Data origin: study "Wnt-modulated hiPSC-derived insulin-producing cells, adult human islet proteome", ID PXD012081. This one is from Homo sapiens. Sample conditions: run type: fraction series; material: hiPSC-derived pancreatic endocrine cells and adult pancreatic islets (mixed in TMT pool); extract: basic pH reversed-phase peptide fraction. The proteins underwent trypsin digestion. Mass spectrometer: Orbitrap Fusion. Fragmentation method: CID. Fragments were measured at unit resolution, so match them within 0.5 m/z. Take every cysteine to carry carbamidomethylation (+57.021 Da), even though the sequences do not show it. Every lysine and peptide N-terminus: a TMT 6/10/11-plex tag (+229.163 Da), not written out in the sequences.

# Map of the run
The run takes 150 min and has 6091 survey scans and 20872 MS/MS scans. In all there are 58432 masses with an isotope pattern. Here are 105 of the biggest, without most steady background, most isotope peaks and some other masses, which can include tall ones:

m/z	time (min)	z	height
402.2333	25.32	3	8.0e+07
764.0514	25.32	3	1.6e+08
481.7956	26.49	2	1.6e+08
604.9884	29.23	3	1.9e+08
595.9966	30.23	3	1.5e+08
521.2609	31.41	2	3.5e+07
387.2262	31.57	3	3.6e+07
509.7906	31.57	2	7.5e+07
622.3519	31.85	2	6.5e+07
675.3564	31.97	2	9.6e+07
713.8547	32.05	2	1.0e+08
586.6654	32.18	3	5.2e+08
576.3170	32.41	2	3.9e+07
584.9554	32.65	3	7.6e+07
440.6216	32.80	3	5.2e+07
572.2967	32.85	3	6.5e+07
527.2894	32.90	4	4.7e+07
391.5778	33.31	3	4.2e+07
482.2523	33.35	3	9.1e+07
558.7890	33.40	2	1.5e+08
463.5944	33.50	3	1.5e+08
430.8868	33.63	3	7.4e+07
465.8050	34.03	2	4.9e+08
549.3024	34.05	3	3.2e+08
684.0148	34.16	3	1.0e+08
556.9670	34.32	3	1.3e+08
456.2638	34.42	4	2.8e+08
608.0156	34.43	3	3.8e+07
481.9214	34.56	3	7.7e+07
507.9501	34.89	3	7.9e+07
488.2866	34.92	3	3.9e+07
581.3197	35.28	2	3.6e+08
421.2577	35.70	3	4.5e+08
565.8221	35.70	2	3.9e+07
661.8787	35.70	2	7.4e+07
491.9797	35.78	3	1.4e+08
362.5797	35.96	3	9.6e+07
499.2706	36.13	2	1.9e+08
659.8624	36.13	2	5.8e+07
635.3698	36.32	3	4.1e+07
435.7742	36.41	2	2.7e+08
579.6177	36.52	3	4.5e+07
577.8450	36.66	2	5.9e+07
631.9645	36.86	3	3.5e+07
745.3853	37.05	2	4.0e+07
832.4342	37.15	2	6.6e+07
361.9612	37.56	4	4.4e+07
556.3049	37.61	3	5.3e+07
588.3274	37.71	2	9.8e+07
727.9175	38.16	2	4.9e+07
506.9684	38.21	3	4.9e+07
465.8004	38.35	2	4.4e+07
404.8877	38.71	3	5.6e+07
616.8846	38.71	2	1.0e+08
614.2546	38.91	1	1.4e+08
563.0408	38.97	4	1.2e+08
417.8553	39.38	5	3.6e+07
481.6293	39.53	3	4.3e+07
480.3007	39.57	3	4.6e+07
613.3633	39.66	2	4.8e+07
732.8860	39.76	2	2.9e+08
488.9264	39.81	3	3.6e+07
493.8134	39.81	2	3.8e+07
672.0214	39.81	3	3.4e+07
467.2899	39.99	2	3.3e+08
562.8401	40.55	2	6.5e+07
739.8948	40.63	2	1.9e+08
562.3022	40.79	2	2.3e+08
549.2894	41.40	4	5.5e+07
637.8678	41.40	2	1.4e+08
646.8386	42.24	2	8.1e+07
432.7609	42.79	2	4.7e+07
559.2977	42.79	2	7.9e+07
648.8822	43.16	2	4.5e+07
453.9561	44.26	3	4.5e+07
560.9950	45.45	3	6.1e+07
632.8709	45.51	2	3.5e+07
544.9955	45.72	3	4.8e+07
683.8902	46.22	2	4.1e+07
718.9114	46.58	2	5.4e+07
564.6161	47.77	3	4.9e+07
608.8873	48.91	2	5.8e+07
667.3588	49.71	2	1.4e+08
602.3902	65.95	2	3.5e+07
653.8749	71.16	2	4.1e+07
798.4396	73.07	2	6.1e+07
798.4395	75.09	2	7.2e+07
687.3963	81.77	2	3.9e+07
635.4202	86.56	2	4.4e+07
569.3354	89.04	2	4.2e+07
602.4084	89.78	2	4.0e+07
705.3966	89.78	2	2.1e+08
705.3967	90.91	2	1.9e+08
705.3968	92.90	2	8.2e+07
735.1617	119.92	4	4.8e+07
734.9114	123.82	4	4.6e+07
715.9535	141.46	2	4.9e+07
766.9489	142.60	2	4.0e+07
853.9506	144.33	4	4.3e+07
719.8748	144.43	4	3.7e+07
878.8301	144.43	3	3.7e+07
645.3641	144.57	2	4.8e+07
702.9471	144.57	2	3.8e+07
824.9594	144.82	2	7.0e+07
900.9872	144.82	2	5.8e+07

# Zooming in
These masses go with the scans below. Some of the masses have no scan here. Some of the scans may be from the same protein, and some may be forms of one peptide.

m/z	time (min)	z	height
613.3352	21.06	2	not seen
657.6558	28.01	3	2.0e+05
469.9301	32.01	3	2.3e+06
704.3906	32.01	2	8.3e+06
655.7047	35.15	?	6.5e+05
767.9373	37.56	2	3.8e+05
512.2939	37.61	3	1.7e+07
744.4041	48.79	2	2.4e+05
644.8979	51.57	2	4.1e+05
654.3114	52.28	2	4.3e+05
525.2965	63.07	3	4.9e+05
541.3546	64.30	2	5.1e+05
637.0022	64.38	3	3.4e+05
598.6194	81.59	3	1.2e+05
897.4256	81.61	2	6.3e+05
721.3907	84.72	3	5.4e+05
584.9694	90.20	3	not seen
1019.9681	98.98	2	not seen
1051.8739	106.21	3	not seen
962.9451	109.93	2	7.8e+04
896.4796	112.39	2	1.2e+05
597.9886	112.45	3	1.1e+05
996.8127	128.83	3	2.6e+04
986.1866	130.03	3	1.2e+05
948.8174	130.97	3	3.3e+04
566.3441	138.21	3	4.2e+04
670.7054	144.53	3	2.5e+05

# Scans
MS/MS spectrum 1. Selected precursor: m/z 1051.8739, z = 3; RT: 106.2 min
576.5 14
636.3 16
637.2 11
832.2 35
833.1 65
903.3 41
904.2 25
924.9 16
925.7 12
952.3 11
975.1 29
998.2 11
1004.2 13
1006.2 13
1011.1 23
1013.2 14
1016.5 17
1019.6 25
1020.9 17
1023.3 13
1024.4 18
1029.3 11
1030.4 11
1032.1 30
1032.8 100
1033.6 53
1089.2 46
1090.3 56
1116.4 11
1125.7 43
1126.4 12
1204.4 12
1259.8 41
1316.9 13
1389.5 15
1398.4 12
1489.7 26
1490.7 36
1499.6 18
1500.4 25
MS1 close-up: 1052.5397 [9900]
Annotation:
903.3  y6
1089.2  y8
1204.4  y9
1489.7  y11
1316.9  y19^2
1398.4  y20^2
636.3  b3
832.2  b10^2
975.1  b12^2
1032.8  b13^2
1125.7  b15^2
1023.3  b13-18^2
1116.4  b15-18^2
904.2  y6 M+1
Candidate sequences:
1) QYDEALNKQDWVDGEPTEAEK at M+1 (very high)
From: DNA-dependent protein kinase catalytic subunit (PRKDC, P78527)

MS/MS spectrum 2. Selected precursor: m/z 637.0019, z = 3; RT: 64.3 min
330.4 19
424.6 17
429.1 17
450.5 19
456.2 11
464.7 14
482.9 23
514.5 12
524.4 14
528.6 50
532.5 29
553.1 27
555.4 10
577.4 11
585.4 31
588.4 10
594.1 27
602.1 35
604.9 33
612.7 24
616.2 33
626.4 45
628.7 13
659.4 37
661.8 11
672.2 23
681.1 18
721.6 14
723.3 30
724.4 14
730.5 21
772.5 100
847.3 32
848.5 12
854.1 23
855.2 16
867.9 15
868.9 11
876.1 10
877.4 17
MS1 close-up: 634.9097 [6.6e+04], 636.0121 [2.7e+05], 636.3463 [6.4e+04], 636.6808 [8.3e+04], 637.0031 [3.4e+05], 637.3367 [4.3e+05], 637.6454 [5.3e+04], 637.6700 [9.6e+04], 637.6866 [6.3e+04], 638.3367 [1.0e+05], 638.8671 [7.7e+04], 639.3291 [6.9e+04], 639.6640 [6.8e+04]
Annotation:
723.3  y6
528.6  b7^2
594.1  b8^2
681.1  b10^2
730.5  b11^2
867.9  b13^2
Candidate sequences:
1) RENLNAQMSSVFQR (very high)
From: Exportin-4 (XPO4, Q9C0E2)

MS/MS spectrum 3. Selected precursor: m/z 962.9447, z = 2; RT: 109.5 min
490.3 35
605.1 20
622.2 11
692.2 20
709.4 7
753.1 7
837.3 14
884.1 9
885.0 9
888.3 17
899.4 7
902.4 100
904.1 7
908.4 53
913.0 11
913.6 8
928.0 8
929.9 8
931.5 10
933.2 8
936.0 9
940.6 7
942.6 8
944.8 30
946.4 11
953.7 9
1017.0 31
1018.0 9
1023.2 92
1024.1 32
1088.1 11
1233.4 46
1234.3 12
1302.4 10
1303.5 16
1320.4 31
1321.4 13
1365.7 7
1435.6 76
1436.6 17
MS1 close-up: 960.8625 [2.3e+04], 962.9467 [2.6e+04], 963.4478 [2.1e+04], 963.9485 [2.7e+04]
Annotation:
490.3  y4
605.1  y5
692.2  y6
902.4  y8
1017.0  y9
622.2  b4
709.4  b5
837.3  b6
908.4  b7
1023.2  b8
1233.4  b10
1320.4  b11
1435.6  b12
1302.4  b11-18
1303.5  y12 or b11-17
953.7  prec-18^2
1018.0  y9 M+1
1024.1  b8 M+1
1234.3  b10 M+1
1321.4  b11 M+1
1436.6  b12 M+1
Candidate sequences:
1) SFSASQADPLSDPDQM (very high)
From: Pro-glucagon (GCG, P01275)

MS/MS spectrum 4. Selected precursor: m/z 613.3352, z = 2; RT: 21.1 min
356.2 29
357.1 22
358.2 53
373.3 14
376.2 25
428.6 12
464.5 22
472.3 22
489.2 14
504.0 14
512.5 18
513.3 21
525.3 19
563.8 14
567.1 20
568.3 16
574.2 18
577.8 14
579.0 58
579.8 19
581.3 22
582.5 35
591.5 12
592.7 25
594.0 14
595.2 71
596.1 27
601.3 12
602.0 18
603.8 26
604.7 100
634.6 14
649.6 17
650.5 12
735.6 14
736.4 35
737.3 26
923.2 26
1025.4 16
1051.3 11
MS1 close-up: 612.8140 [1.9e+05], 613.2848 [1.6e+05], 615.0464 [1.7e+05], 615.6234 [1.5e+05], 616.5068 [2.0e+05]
Annotation: none made
Candidate sequences: unassigned

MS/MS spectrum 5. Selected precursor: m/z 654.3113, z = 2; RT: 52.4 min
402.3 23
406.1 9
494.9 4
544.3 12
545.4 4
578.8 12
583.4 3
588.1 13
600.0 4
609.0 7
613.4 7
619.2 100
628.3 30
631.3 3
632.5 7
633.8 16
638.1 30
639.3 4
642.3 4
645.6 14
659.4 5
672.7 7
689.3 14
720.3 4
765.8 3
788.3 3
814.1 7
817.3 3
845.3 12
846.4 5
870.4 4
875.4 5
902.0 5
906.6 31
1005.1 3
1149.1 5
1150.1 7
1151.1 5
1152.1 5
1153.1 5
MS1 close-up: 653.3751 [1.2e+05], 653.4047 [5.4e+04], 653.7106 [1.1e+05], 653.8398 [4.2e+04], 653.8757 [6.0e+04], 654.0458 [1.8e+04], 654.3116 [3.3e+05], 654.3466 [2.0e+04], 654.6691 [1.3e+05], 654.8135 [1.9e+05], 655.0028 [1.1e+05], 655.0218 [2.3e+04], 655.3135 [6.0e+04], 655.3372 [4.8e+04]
Annotation:
720.3  y5
906.6  y6
402.3  b2
588.1  b3
659.4  b4
845.3  b5
645.6  prec-18^2
846.4  b5 M+1
Candidate sequences:
1) GDWAWCQR (very high)
From: Palmitoyltransferase ZDHHC4 (ZDHHC4, Q9NPG8)

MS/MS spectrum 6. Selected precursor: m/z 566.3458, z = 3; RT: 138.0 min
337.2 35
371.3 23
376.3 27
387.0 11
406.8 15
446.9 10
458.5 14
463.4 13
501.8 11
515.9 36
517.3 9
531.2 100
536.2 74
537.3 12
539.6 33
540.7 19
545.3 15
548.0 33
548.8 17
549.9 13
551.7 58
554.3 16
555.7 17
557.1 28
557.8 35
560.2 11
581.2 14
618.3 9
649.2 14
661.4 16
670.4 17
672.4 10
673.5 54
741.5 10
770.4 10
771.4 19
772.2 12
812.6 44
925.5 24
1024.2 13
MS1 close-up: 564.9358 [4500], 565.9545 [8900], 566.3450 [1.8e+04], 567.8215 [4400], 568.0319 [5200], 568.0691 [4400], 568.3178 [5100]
Annotation:
376.3  y1
536.2  y2
673.5  y3
337.2  y3^2
387.0  y4^2
670.4  b4
741.5  b5
371.3  b5^2
812.6  b6
406.8  b6^2
925.5  b7
463.4  b7^2
661.4  b10^2
537.3  y2 M+1
Candidate sequences:
1) DLLVAAIVHCK (very high)
From: Protein mab-21-like 4 (MAB21L4, Q08AI8)

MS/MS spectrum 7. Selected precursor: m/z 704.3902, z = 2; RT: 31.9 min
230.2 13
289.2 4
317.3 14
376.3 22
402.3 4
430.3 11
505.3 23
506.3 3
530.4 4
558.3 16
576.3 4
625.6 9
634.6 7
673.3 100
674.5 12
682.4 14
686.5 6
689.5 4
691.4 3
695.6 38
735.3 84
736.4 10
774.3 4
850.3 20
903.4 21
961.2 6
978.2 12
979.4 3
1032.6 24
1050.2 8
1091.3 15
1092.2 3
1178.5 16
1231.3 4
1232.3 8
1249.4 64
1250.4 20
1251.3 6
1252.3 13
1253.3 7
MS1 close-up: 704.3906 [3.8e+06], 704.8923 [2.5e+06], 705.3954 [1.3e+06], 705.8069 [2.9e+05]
Annotation:
376.3  y1
505.3  y2
634.6  y3
735.3  y4
850.3  y5
978.2  y6
1091.3  y7
317.3  b1
430.3  b2
558.3  b3
673.3  b4
774.3  b5
903.4  b6
1032.6  b7
289.2  a1
402.3  a2
530.4  a3
695.6  prec-18^2
506.3  y2 M+1
674.5  b4 M+1
736.4  y4 M+1
1092.2  y7 M+1
Candidate sequences:
1) SLQDTEEK (very high)
From: Pro-glucagon (GCG, P01275)

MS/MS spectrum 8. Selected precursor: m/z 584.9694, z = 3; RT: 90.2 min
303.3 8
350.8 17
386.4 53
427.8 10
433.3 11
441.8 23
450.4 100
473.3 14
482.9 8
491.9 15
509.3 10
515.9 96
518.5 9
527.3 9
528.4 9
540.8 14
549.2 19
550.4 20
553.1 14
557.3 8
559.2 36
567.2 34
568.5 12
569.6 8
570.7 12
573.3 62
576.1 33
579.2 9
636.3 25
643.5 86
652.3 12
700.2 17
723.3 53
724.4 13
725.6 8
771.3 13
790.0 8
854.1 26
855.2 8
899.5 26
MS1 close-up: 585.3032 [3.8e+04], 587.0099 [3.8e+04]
Relative to scan 2, the neutral mass is about 156.10 Da lighter. Shared peaks include scan 2's y6. Shifted by that mass, divided by the ion's charge: that scan's b7^2 to 450.4 (b6^2 here), b8^2 to 515.9 (b7^2 here), b11^2 to 652.3 (b10^2 here), b13^2 to 790.0 (b12^2 here).
Annotation:
303.3  y2
549.2  y4
636.3  y5
723.3  y6
854.1  y7
427.8  y7^2
491.9  y8^2
527.3  y9^2
473.3  b2
700.2  b4
771.3  b5
386.4  b5^2
899.5  b6
450.4  b6^2
515.9  b7^2
559.2  b8^2
652.3  b10^2
790.0  b12^2
482.9  y8-18^2
550.4  b8-18^2
643.5  b10-18^2
579.2  prec-18^3
724.4  y6 M+1
855.2  y7 M+1
Candidate sequences:
1) ENLNAQMSSVFQR (very high)
From: Exportin-4 (XPO4, Q9C0E2)

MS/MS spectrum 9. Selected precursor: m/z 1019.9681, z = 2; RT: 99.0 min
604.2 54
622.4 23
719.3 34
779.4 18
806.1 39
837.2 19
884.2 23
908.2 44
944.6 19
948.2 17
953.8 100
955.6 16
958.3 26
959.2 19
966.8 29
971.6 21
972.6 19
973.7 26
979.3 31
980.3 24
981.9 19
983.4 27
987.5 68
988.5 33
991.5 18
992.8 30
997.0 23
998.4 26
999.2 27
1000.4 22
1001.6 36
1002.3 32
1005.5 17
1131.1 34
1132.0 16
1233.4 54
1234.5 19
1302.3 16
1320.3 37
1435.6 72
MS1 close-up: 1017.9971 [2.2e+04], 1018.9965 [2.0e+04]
Relative to scan 3, the neutral mass is about 114.05 Da heavier. The peaks in common include that scan's b4, b6, b7, b10, b11 and b12. Moved by the same mass: that scan's y4 to 604.2 (y5 here), y5 to 719.3 (y6 here), y6 to 806.1 (y7 here), y9 to 1131.1 (y10 here).
Annotation:
604.2  y5
719.3  y6
806.1  y7
1131.1  y10
622.4  b4
837.2  b6
908.2  b7
1233.4  b10
1320.3  b11
1435.6  b12
999.2  y9-17
1302.3  b11-18
1132.0  y10 M+1
1234.5  b10 M+1
Candidate sequences:
1) SFSASQADPLSDPDQMN (moderate)
From: Pro-glucagon (GCG, P01275), if the peptide is right

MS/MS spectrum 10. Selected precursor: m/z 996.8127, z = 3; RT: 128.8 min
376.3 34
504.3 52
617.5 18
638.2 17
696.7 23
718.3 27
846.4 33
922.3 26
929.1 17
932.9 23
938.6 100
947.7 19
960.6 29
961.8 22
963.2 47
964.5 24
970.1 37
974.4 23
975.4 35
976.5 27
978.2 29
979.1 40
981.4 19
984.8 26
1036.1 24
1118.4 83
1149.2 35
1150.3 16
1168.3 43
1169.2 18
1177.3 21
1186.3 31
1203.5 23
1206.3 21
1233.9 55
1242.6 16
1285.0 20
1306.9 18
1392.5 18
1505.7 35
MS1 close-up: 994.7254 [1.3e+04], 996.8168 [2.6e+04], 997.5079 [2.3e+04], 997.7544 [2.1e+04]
Annotation:
376.3  y1
504.3  y2
617.5  y3
718.3  y4
846.4  y5
922.3  b6
1149.2  b8
1206.3  b9
1392.5  b11
696.7  b11^2
1505.7  b12
1186.3  b20^2
1233.9  b21-18^2
1150.3  b8 M+1
Candidate sequences:
1) EDGEDFNLGDALDSSNSM[Oxidation]QTIQK (very high)
From: Keratin, type I cytoskeletal 18 (KRT18, P05783) (or a close relative)

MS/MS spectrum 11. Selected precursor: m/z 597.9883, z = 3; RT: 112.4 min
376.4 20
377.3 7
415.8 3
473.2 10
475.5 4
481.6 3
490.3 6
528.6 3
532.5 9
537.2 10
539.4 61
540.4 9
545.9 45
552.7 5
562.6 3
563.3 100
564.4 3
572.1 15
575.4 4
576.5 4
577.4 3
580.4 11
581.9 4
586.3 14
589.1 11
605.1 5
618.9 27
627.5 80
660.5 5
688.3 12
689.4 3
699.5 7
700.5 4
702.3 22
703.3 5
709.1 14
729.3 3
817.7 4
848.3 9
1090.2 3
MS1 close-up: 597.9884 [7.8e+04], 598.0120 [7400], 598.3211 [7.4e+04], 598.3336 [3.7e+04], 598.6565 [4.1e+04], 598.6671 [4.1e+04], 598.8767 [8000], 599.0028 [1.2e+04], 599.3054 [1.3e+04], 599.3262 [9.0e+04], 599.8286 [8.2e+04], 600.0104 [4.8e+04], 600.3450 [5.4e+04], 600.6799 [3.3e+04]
Annotation:
376.4  y1
539.4  y2
702.3  y3
552.7  y6^2
575.4  b3
688.3  b4
848.3  b5
545.9  b7^2
627.5  b8^2
709.1  b9^2
537.2  b7-18^2 or b7-17^2
540.4  y2 M+1
689.4  b4 M+1
703.3  y3 M+1
Candidate sequences:
1) FPTLCNQYYK (very high)
From: Exportin-4 (XPO4, Q9C0E2)

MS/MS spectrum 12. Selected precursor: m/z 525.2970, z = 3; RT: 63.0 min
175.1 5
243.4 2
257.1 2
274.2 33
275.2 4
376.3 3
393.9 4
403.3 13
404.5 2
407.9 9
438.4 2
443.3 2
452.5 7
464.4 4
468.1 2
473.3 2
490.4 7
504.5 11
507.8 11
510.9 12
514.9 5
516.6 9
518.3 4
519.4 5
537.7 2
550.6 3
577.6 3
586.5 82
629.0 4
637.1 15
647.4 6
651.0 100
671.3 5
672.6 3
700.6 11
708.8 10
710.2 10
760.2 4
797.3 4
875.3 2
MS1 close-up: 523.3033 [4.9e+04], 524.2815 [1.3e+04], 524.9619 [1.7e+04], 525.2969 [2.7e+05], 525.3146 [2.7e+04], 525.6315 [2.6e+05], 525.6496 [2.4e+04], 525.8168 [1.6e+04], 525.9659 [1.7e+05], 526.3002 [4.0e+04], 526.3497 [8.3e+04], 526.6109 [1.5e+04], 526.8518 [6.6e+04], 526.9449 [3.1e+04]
Annotation:
175.1  y1
274.2  y2
403.3  y3
518.3  y4
647.4  y5
407.9  b5^2
464.4  b6^2
586.5  b8^2
651.0  b9^2
700.6  b10^2
404.5  y3 M+1
Candidate sequences:
1) VRVTELEDEVR (very high)
From: WD repeat-containing protein 18 (WDR18, Q9BV38)

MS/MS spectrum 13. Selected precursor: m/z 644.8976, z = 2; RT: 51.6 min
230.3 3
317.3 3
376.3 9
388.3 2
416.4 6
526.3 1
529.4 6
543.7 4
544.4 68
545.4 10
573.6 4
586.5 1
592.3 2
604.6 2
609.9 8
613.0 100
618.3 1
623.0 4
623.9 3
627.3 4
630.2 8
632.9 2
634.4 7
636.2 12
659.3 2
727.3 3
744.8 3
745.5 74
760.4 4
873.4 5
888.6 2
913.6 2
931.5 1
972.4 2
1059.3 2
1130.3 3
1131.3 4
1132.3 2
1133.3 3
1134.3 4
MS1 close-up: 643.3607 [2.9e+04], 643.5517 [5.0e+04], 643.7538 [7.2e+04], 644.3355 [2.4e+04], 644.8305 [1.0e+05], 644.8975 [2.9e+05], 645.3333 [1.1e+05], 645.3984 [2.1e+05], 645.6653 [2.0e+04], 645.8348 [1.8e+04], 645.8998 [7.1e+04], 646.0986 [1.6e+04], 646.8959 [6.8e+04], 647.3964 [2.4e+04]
Annotation:
376.3  y1
544.4  y3
760.4  y5
873.4  y6
317.3  b1
416.4  b2
529.4  b3
745.5  b5
913.6  b7
388.3  a2
636.2  prec-18^2
545.4  y3 M+1
Candidate sequences:
1) SVLTDPAK (very high)
From: Lysine-specific demethylase 3A (KDM3A, Q9Y4C1)

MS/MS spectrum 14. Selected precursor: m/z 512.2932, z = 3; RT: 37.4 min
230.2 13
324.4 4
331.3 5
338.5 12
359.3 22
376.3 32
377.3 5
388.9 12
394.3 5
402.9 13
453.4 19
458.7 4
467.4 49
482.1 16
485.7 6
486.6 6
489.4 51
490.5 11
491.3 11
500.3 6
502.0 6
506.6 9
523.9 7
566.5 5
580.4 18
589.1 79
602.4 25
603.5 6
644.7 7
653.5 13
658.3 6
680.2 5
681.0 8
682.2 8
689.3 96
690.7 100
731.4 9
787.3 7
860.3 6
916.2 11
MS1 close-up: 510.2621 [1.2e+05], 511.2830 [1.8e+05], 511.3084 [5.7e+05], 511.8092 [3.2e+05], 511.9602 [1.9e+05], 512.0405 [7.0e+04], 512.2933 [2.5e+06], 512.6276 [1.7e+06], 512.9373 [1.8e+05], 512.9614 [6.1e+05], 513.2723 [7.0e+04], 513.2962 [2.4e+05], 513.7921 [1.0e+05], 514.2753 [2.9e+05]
Annotation:
376.3  y1
489.4  y2
602.4  y3
589.1  y7^2
359.3  b1
338.5  b3^2
402.9  b4^2
467.4  b5^2
523.9  b6^2
658.3  b3-17
331.3  a1
506.6  prec-18^3
377.3  y1 M+1
490.5  y2 M+1
603.5  y3 M+1
Candidate sequences:
1) ECREEILK (high)
2) ECREELLK (very low)
From: DNA-dependent protein kinase catalytic subunit (PRKDC, P78527) (or a close relative)

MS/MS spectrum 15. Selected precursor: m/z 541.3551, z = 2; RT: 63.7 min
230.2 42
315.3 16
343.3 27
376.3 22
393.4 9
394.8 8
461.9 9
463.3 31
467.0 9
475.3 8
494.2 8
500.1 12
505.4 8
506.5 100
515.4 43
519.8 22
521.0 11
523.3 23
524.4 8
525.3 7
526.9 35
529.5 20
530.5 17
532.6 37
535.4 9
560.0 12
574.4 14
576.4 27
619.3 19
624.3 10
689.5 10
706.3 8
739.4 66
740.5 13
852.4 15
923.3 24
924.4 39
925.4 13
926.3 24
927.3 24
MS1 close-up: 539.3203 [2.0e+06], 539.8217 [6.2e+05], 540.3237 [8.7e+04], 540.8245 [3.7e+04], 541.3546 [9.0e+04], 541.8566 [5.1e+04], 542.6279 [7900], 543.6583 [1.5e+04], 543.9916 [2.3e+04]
Annotation: none made
Candidate sequences: no peptide assigned

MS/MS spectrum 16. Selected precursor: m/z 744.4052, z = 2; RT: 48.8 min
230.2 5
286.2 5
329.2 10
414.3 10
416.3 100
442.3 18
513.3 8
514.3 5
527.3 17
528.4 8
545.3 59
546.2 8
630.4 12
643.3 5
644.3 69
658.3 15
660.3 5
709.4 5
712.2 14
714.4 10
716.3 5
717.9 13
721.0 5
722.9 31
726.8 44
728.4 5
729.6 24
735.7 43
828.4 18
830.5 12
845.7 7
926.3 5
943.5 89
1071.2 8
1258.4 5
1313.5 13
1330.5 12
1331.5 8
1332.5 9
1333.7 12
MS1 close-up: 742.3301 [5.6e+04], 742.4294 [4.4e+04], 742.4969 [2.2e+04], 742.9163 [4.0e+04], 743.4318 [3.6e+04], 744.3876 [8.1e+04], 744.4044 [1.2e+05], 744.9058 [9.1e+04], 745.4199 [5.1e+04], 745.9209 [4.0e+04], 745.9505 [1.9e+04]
Annotation:
660.3  y5
830.5  y7
943.5  y8
658.3  b4
828.4  b6
286.2  y2-18
643.3  y5-17
630.4  a4
527.3  b3-18 or y4-18
545.3  y4 or b3
735.7  prec-18^2
Candidate sequences:
1) SNNLAVDQLER (very high)
From: ATPase family AAA domain-containing protein 2B (ATAD2B, Q9ULI0)

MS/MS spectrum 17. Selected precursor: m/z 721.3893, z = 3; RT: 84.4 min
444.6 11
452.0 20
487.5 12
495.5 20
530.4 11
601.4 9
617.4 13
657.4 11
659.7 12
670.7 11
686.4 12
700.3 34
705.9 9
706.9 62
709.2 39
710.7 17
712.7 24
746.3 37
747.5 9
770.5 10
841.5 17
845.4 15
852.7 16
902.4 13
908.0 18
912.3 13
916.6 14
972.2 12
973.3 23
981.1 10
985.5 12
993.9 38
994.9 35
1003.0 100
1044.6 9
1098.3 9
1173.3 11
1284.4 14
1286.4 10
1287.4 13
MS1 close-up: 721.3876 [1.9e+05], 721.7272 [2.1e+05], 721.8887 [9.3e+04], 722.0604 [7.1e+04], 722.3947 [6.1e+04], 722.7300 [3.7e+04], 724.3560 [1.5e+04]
Annotation:
495.5  y8^2
659.7  y12^2
709.2  y13^2
852.7  y16^2
617.4  b4
746.3  b5
845.4  b6
902.4  b7
1044.6  b9
985.5  b17-18^2
916.6  y17^2 or b16^2
Candidate sequences:
1) TQSAEVGAAETTLTELRR (very high)
From: Keratin, type I cytoskeletal 18 (KRT18, P05783) (or a close relative)

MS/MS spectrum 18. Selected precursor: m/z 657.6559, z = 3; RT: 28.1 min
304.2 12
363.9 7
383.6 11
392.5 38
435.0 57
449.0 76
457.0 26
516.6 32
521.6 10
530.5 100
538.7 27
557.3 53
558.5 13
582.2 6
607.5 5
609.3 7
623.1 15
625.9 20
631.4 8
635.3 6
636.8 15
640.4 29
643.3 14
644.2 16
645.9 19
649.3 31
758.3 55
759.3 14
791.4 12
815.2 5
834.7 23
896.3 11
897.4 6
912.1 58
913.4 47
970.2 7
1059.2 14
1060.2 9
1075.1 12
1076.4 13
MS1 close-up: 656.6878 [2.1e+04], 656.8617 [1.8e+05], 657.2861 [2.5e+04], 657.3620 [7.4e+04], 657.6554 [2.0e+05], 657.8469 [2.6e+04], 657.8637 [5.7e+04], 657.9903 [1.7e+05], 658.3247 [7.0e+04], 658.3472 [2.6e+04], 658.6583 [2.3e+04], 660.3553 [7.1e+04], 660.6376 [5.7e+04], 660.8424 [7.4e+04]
Annotation:
304.2  y2
644.2  y5
758.3  y6
815.2  y7
912.1  y8
457.0  y8^2
1075.1  y9
538.7  y9^2
623.1  y11^2
582.2  b3
363.9  b5^2
392.5  b6^2
896.3  b7
449.0  b7^2
1059.2  b8
530.5  b8^2
607.5  b10^2
834.7  b14^2
521.6  b8-17^2 or b8-18^2
759.3  y6 M+1
897.4  b7 M+1
1060.2  b8 M+1
Candidate sequences:
1) NTHGSGIYPGNPQDER (very high)
From: Adhesion G protein-coupled receptor A3 (ADGRA3, Q8IWK6)

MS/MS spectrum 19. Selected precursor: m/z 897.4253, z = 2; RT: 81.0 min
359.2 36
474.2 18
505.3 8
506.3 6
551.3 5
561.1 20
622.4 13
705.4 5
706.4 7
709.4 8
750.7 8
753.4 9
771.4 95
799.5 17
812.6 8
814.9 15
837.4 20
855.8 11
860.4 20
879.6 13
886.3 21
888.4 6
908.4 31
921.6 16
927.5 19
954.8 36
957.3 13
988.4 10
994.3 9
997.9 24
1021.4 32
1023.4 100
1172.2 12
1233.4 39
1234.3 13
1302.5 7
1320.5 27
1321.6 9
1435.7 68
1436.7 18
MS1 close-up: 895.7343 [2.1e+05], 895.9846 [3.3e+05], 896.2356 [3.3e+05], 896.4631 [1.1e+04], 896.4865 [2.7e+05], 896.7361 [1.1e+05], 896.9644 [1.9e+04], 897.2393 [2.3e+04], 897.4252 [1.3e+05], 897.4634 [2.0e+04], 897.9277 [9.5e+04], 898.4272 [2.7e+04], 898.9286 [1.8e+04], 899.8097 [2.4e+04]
Against scan 3, this peptide measures about 131.04 Da lighter. The peaks in common include scan 3's b4, b5, b6, b7, b8, b10, b11 and b12. Shifted by that mass: scan 3's y4 to 359.2 (y3 here), y5 to 474.2 (y4 here), y6 to 561.1 (y5 here), y8 to 771.4 (y7 here), y9 to 886.3 (y8 here).
Annotation:
359.2  y3
474.2  y4
561.1  y5
771.4  y7
886.3  y8
957.3  y9
1172.2  y11
551.3  b3
622.4  b4
709.4  b5
837.4  b6
908.4  b7
1023.4  b8
1233.4  b10
1320.5  b11
1435.7  b12
753.4  y7-18
1302.5  b11-18
888.4  prec-18^2
1234.3  b10 M+1
1321.6  b11 M+1
1436.7  b12 M+1
Candidate sequences:
1) SFSASQADPLSDPDQ (very high)
From: Pro-glucagon (GCG, P01275)

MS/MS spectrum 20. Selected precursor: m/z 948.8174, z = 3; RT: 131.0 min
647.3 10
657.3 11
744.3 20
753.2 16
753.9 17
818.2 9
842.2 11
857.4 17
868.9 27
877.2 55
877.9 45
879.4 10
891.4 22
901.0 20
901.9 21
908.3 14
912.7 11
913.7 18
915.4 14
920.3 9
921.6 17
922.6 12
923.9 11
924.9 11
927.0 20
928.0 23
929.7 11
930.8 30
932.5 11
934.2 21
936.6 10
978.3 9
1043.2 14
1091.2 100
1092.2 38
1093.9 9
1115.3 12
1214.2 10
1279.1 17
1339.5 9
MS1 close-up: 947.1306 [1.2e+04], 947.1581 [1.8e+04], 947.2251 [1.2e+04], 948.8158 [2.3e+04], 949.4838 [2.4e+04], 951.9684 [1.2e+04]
Annotation:
657.3  y5
744.3  y6
857.4  y7
877.2  y16^2
934.2  y17^2
978.3  b6
1091.2  b7
1279.1  b21^2
1092.2  b7 M+1
Candidate sequences:
1) NFDENEIPQENGNASVISQQIIR (high)
From: Vasculin (GPBP1, Q86WP2)

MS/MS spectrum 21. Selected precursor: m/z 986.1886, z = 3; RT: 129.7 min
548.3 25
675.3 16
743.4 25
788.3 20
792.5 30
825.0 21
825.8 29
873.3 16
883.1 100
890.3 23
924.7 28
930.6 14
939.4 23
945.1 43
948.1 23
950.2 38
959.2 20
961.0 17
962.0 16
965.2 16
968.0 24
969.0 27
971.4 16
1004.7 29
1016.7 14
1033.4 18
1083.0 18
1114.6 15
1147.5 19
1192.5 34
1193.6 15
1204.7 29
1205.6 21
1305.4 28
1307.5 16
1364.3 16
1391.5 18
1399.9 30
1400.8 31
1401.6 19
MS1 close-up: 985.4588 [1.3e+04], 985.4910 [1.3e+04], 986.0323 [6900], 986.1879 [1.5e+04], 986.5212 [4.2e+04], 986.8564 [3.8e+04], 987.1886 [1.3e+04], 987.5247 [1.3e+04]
Annotation:
548.3  y3
792.5  y5
1192.5  y9
1307.5  y10
890.3  y12^2
825.8  b10^2
883.1  b11^2
939.4  b12^2
1033.4  b14^2
1083.0  b15^2
1147.5  b16^2
1193.6  y9 M+1
Candidate sequences:
1) VQYEEVAEKDDLMGVEDTAK (high)
From: Vacuolar protein sorting-associated protein 52 homolog (VPS52, Q8N1B4)

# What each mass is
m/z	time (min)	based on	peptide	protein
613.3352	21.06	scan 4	not assigned	-
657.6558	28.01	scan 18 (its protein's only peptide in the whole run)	NTHGSGIYPGNPQDER	ADGRA3 (rests on one peptide)
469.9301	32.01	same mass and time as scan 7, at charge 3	SLQDTEEK	GCG
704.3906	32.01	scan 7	SLQDTEEK	GCG
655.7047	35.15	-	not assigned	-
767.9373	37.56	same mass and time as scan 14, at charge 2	ECREEILK	PRKDC (or a close relative)
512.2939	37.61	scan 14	ECREEILK	PRKDC (or a close relative)
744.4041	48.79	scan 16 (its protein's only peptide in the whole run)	SNNLAVDQLER	ATAD2B (rests on one peptide)
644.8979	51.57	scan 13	SVLTDPAK	KDM3A
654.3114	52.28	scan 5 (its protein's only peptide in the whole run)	GDWAWCQR	ZDHHC4 (rests on one peptide)
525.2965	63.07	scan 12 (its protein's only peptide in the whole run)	VRVTELEDEVR	WDR18 (rests on one peptide)
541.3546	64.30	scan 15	not assigned	-
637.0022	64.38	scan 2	RENLNAQMSSVFQR	XPO4
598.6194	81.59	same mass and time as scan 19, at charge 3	SFSASQADPLSDPDQ	GCG
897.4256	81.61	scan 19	SFSASQADPLSDPDQ	GCG
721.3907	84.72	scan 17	TQSAEVGAAETTLTELRR	KRT18 (or a close relative)
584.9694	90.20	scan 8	ENLNAQMSSVFQR	XPO4
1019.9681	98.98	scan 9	SFSASQADPLSDPDQMN (uncertain)	GCG, if the peptide is right
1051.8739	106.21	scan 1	QYDEALNKQDWVDGEPTEAEK at M+1	PRKDC
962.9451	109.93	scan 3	SFSASQADPLSDPDQM	GCG
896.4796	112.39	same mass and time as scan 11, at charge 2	FPTLCNQYYK	XPO4
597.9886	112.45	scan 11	FPTLCNQYYK	XPO4
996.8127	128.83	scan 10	EDGEDFNLGDALDSSNSM[Oxidation]QTIQK	KRT18 (or a close relative)
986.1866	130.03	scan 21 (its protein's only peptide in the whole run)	VQYEEVAEKDDLMGVEDTAK	VPS52 (rests on one peptide)
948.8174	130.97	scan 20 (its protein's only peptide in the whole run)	NFDENEIPQENGNASVISQQIIR	GPBP1 (rests on one peptide)
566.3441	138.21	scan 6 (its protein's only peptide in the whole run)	DLLVAAIVHCK	MAB21L4 (rests on one peptide)
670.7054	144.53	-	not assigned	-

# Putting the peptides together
- Scans 1 and 14: 2 peptides of DNA-dependent protein kinase catalytic subunit (PRKDC, P78527). These scans cover residues 80-87 and 2971-2991 of its 4128 residues. 1 of the peptides could also come from a close relative.
- Scans 2, 8 and 11: 3 peptides of Exportin-4 (XPO4, Q9C0E2). These scans cover residues 212-225 and 973-982 of its 1151 residues.
- Scans 3, 7 and 19: 3 peptides of Pro-glucagon (GCG, P01275). These scans cover residues 22-29 and 32-47 of its 180 residues. Scan 9 may belong here too.
- Scans 10 and 17: 2 peptides of Keratin, type I cytoskeletal 18 (KRT18, P05783). These scans cover residues 284-301 and 385-407 of its 430 residues.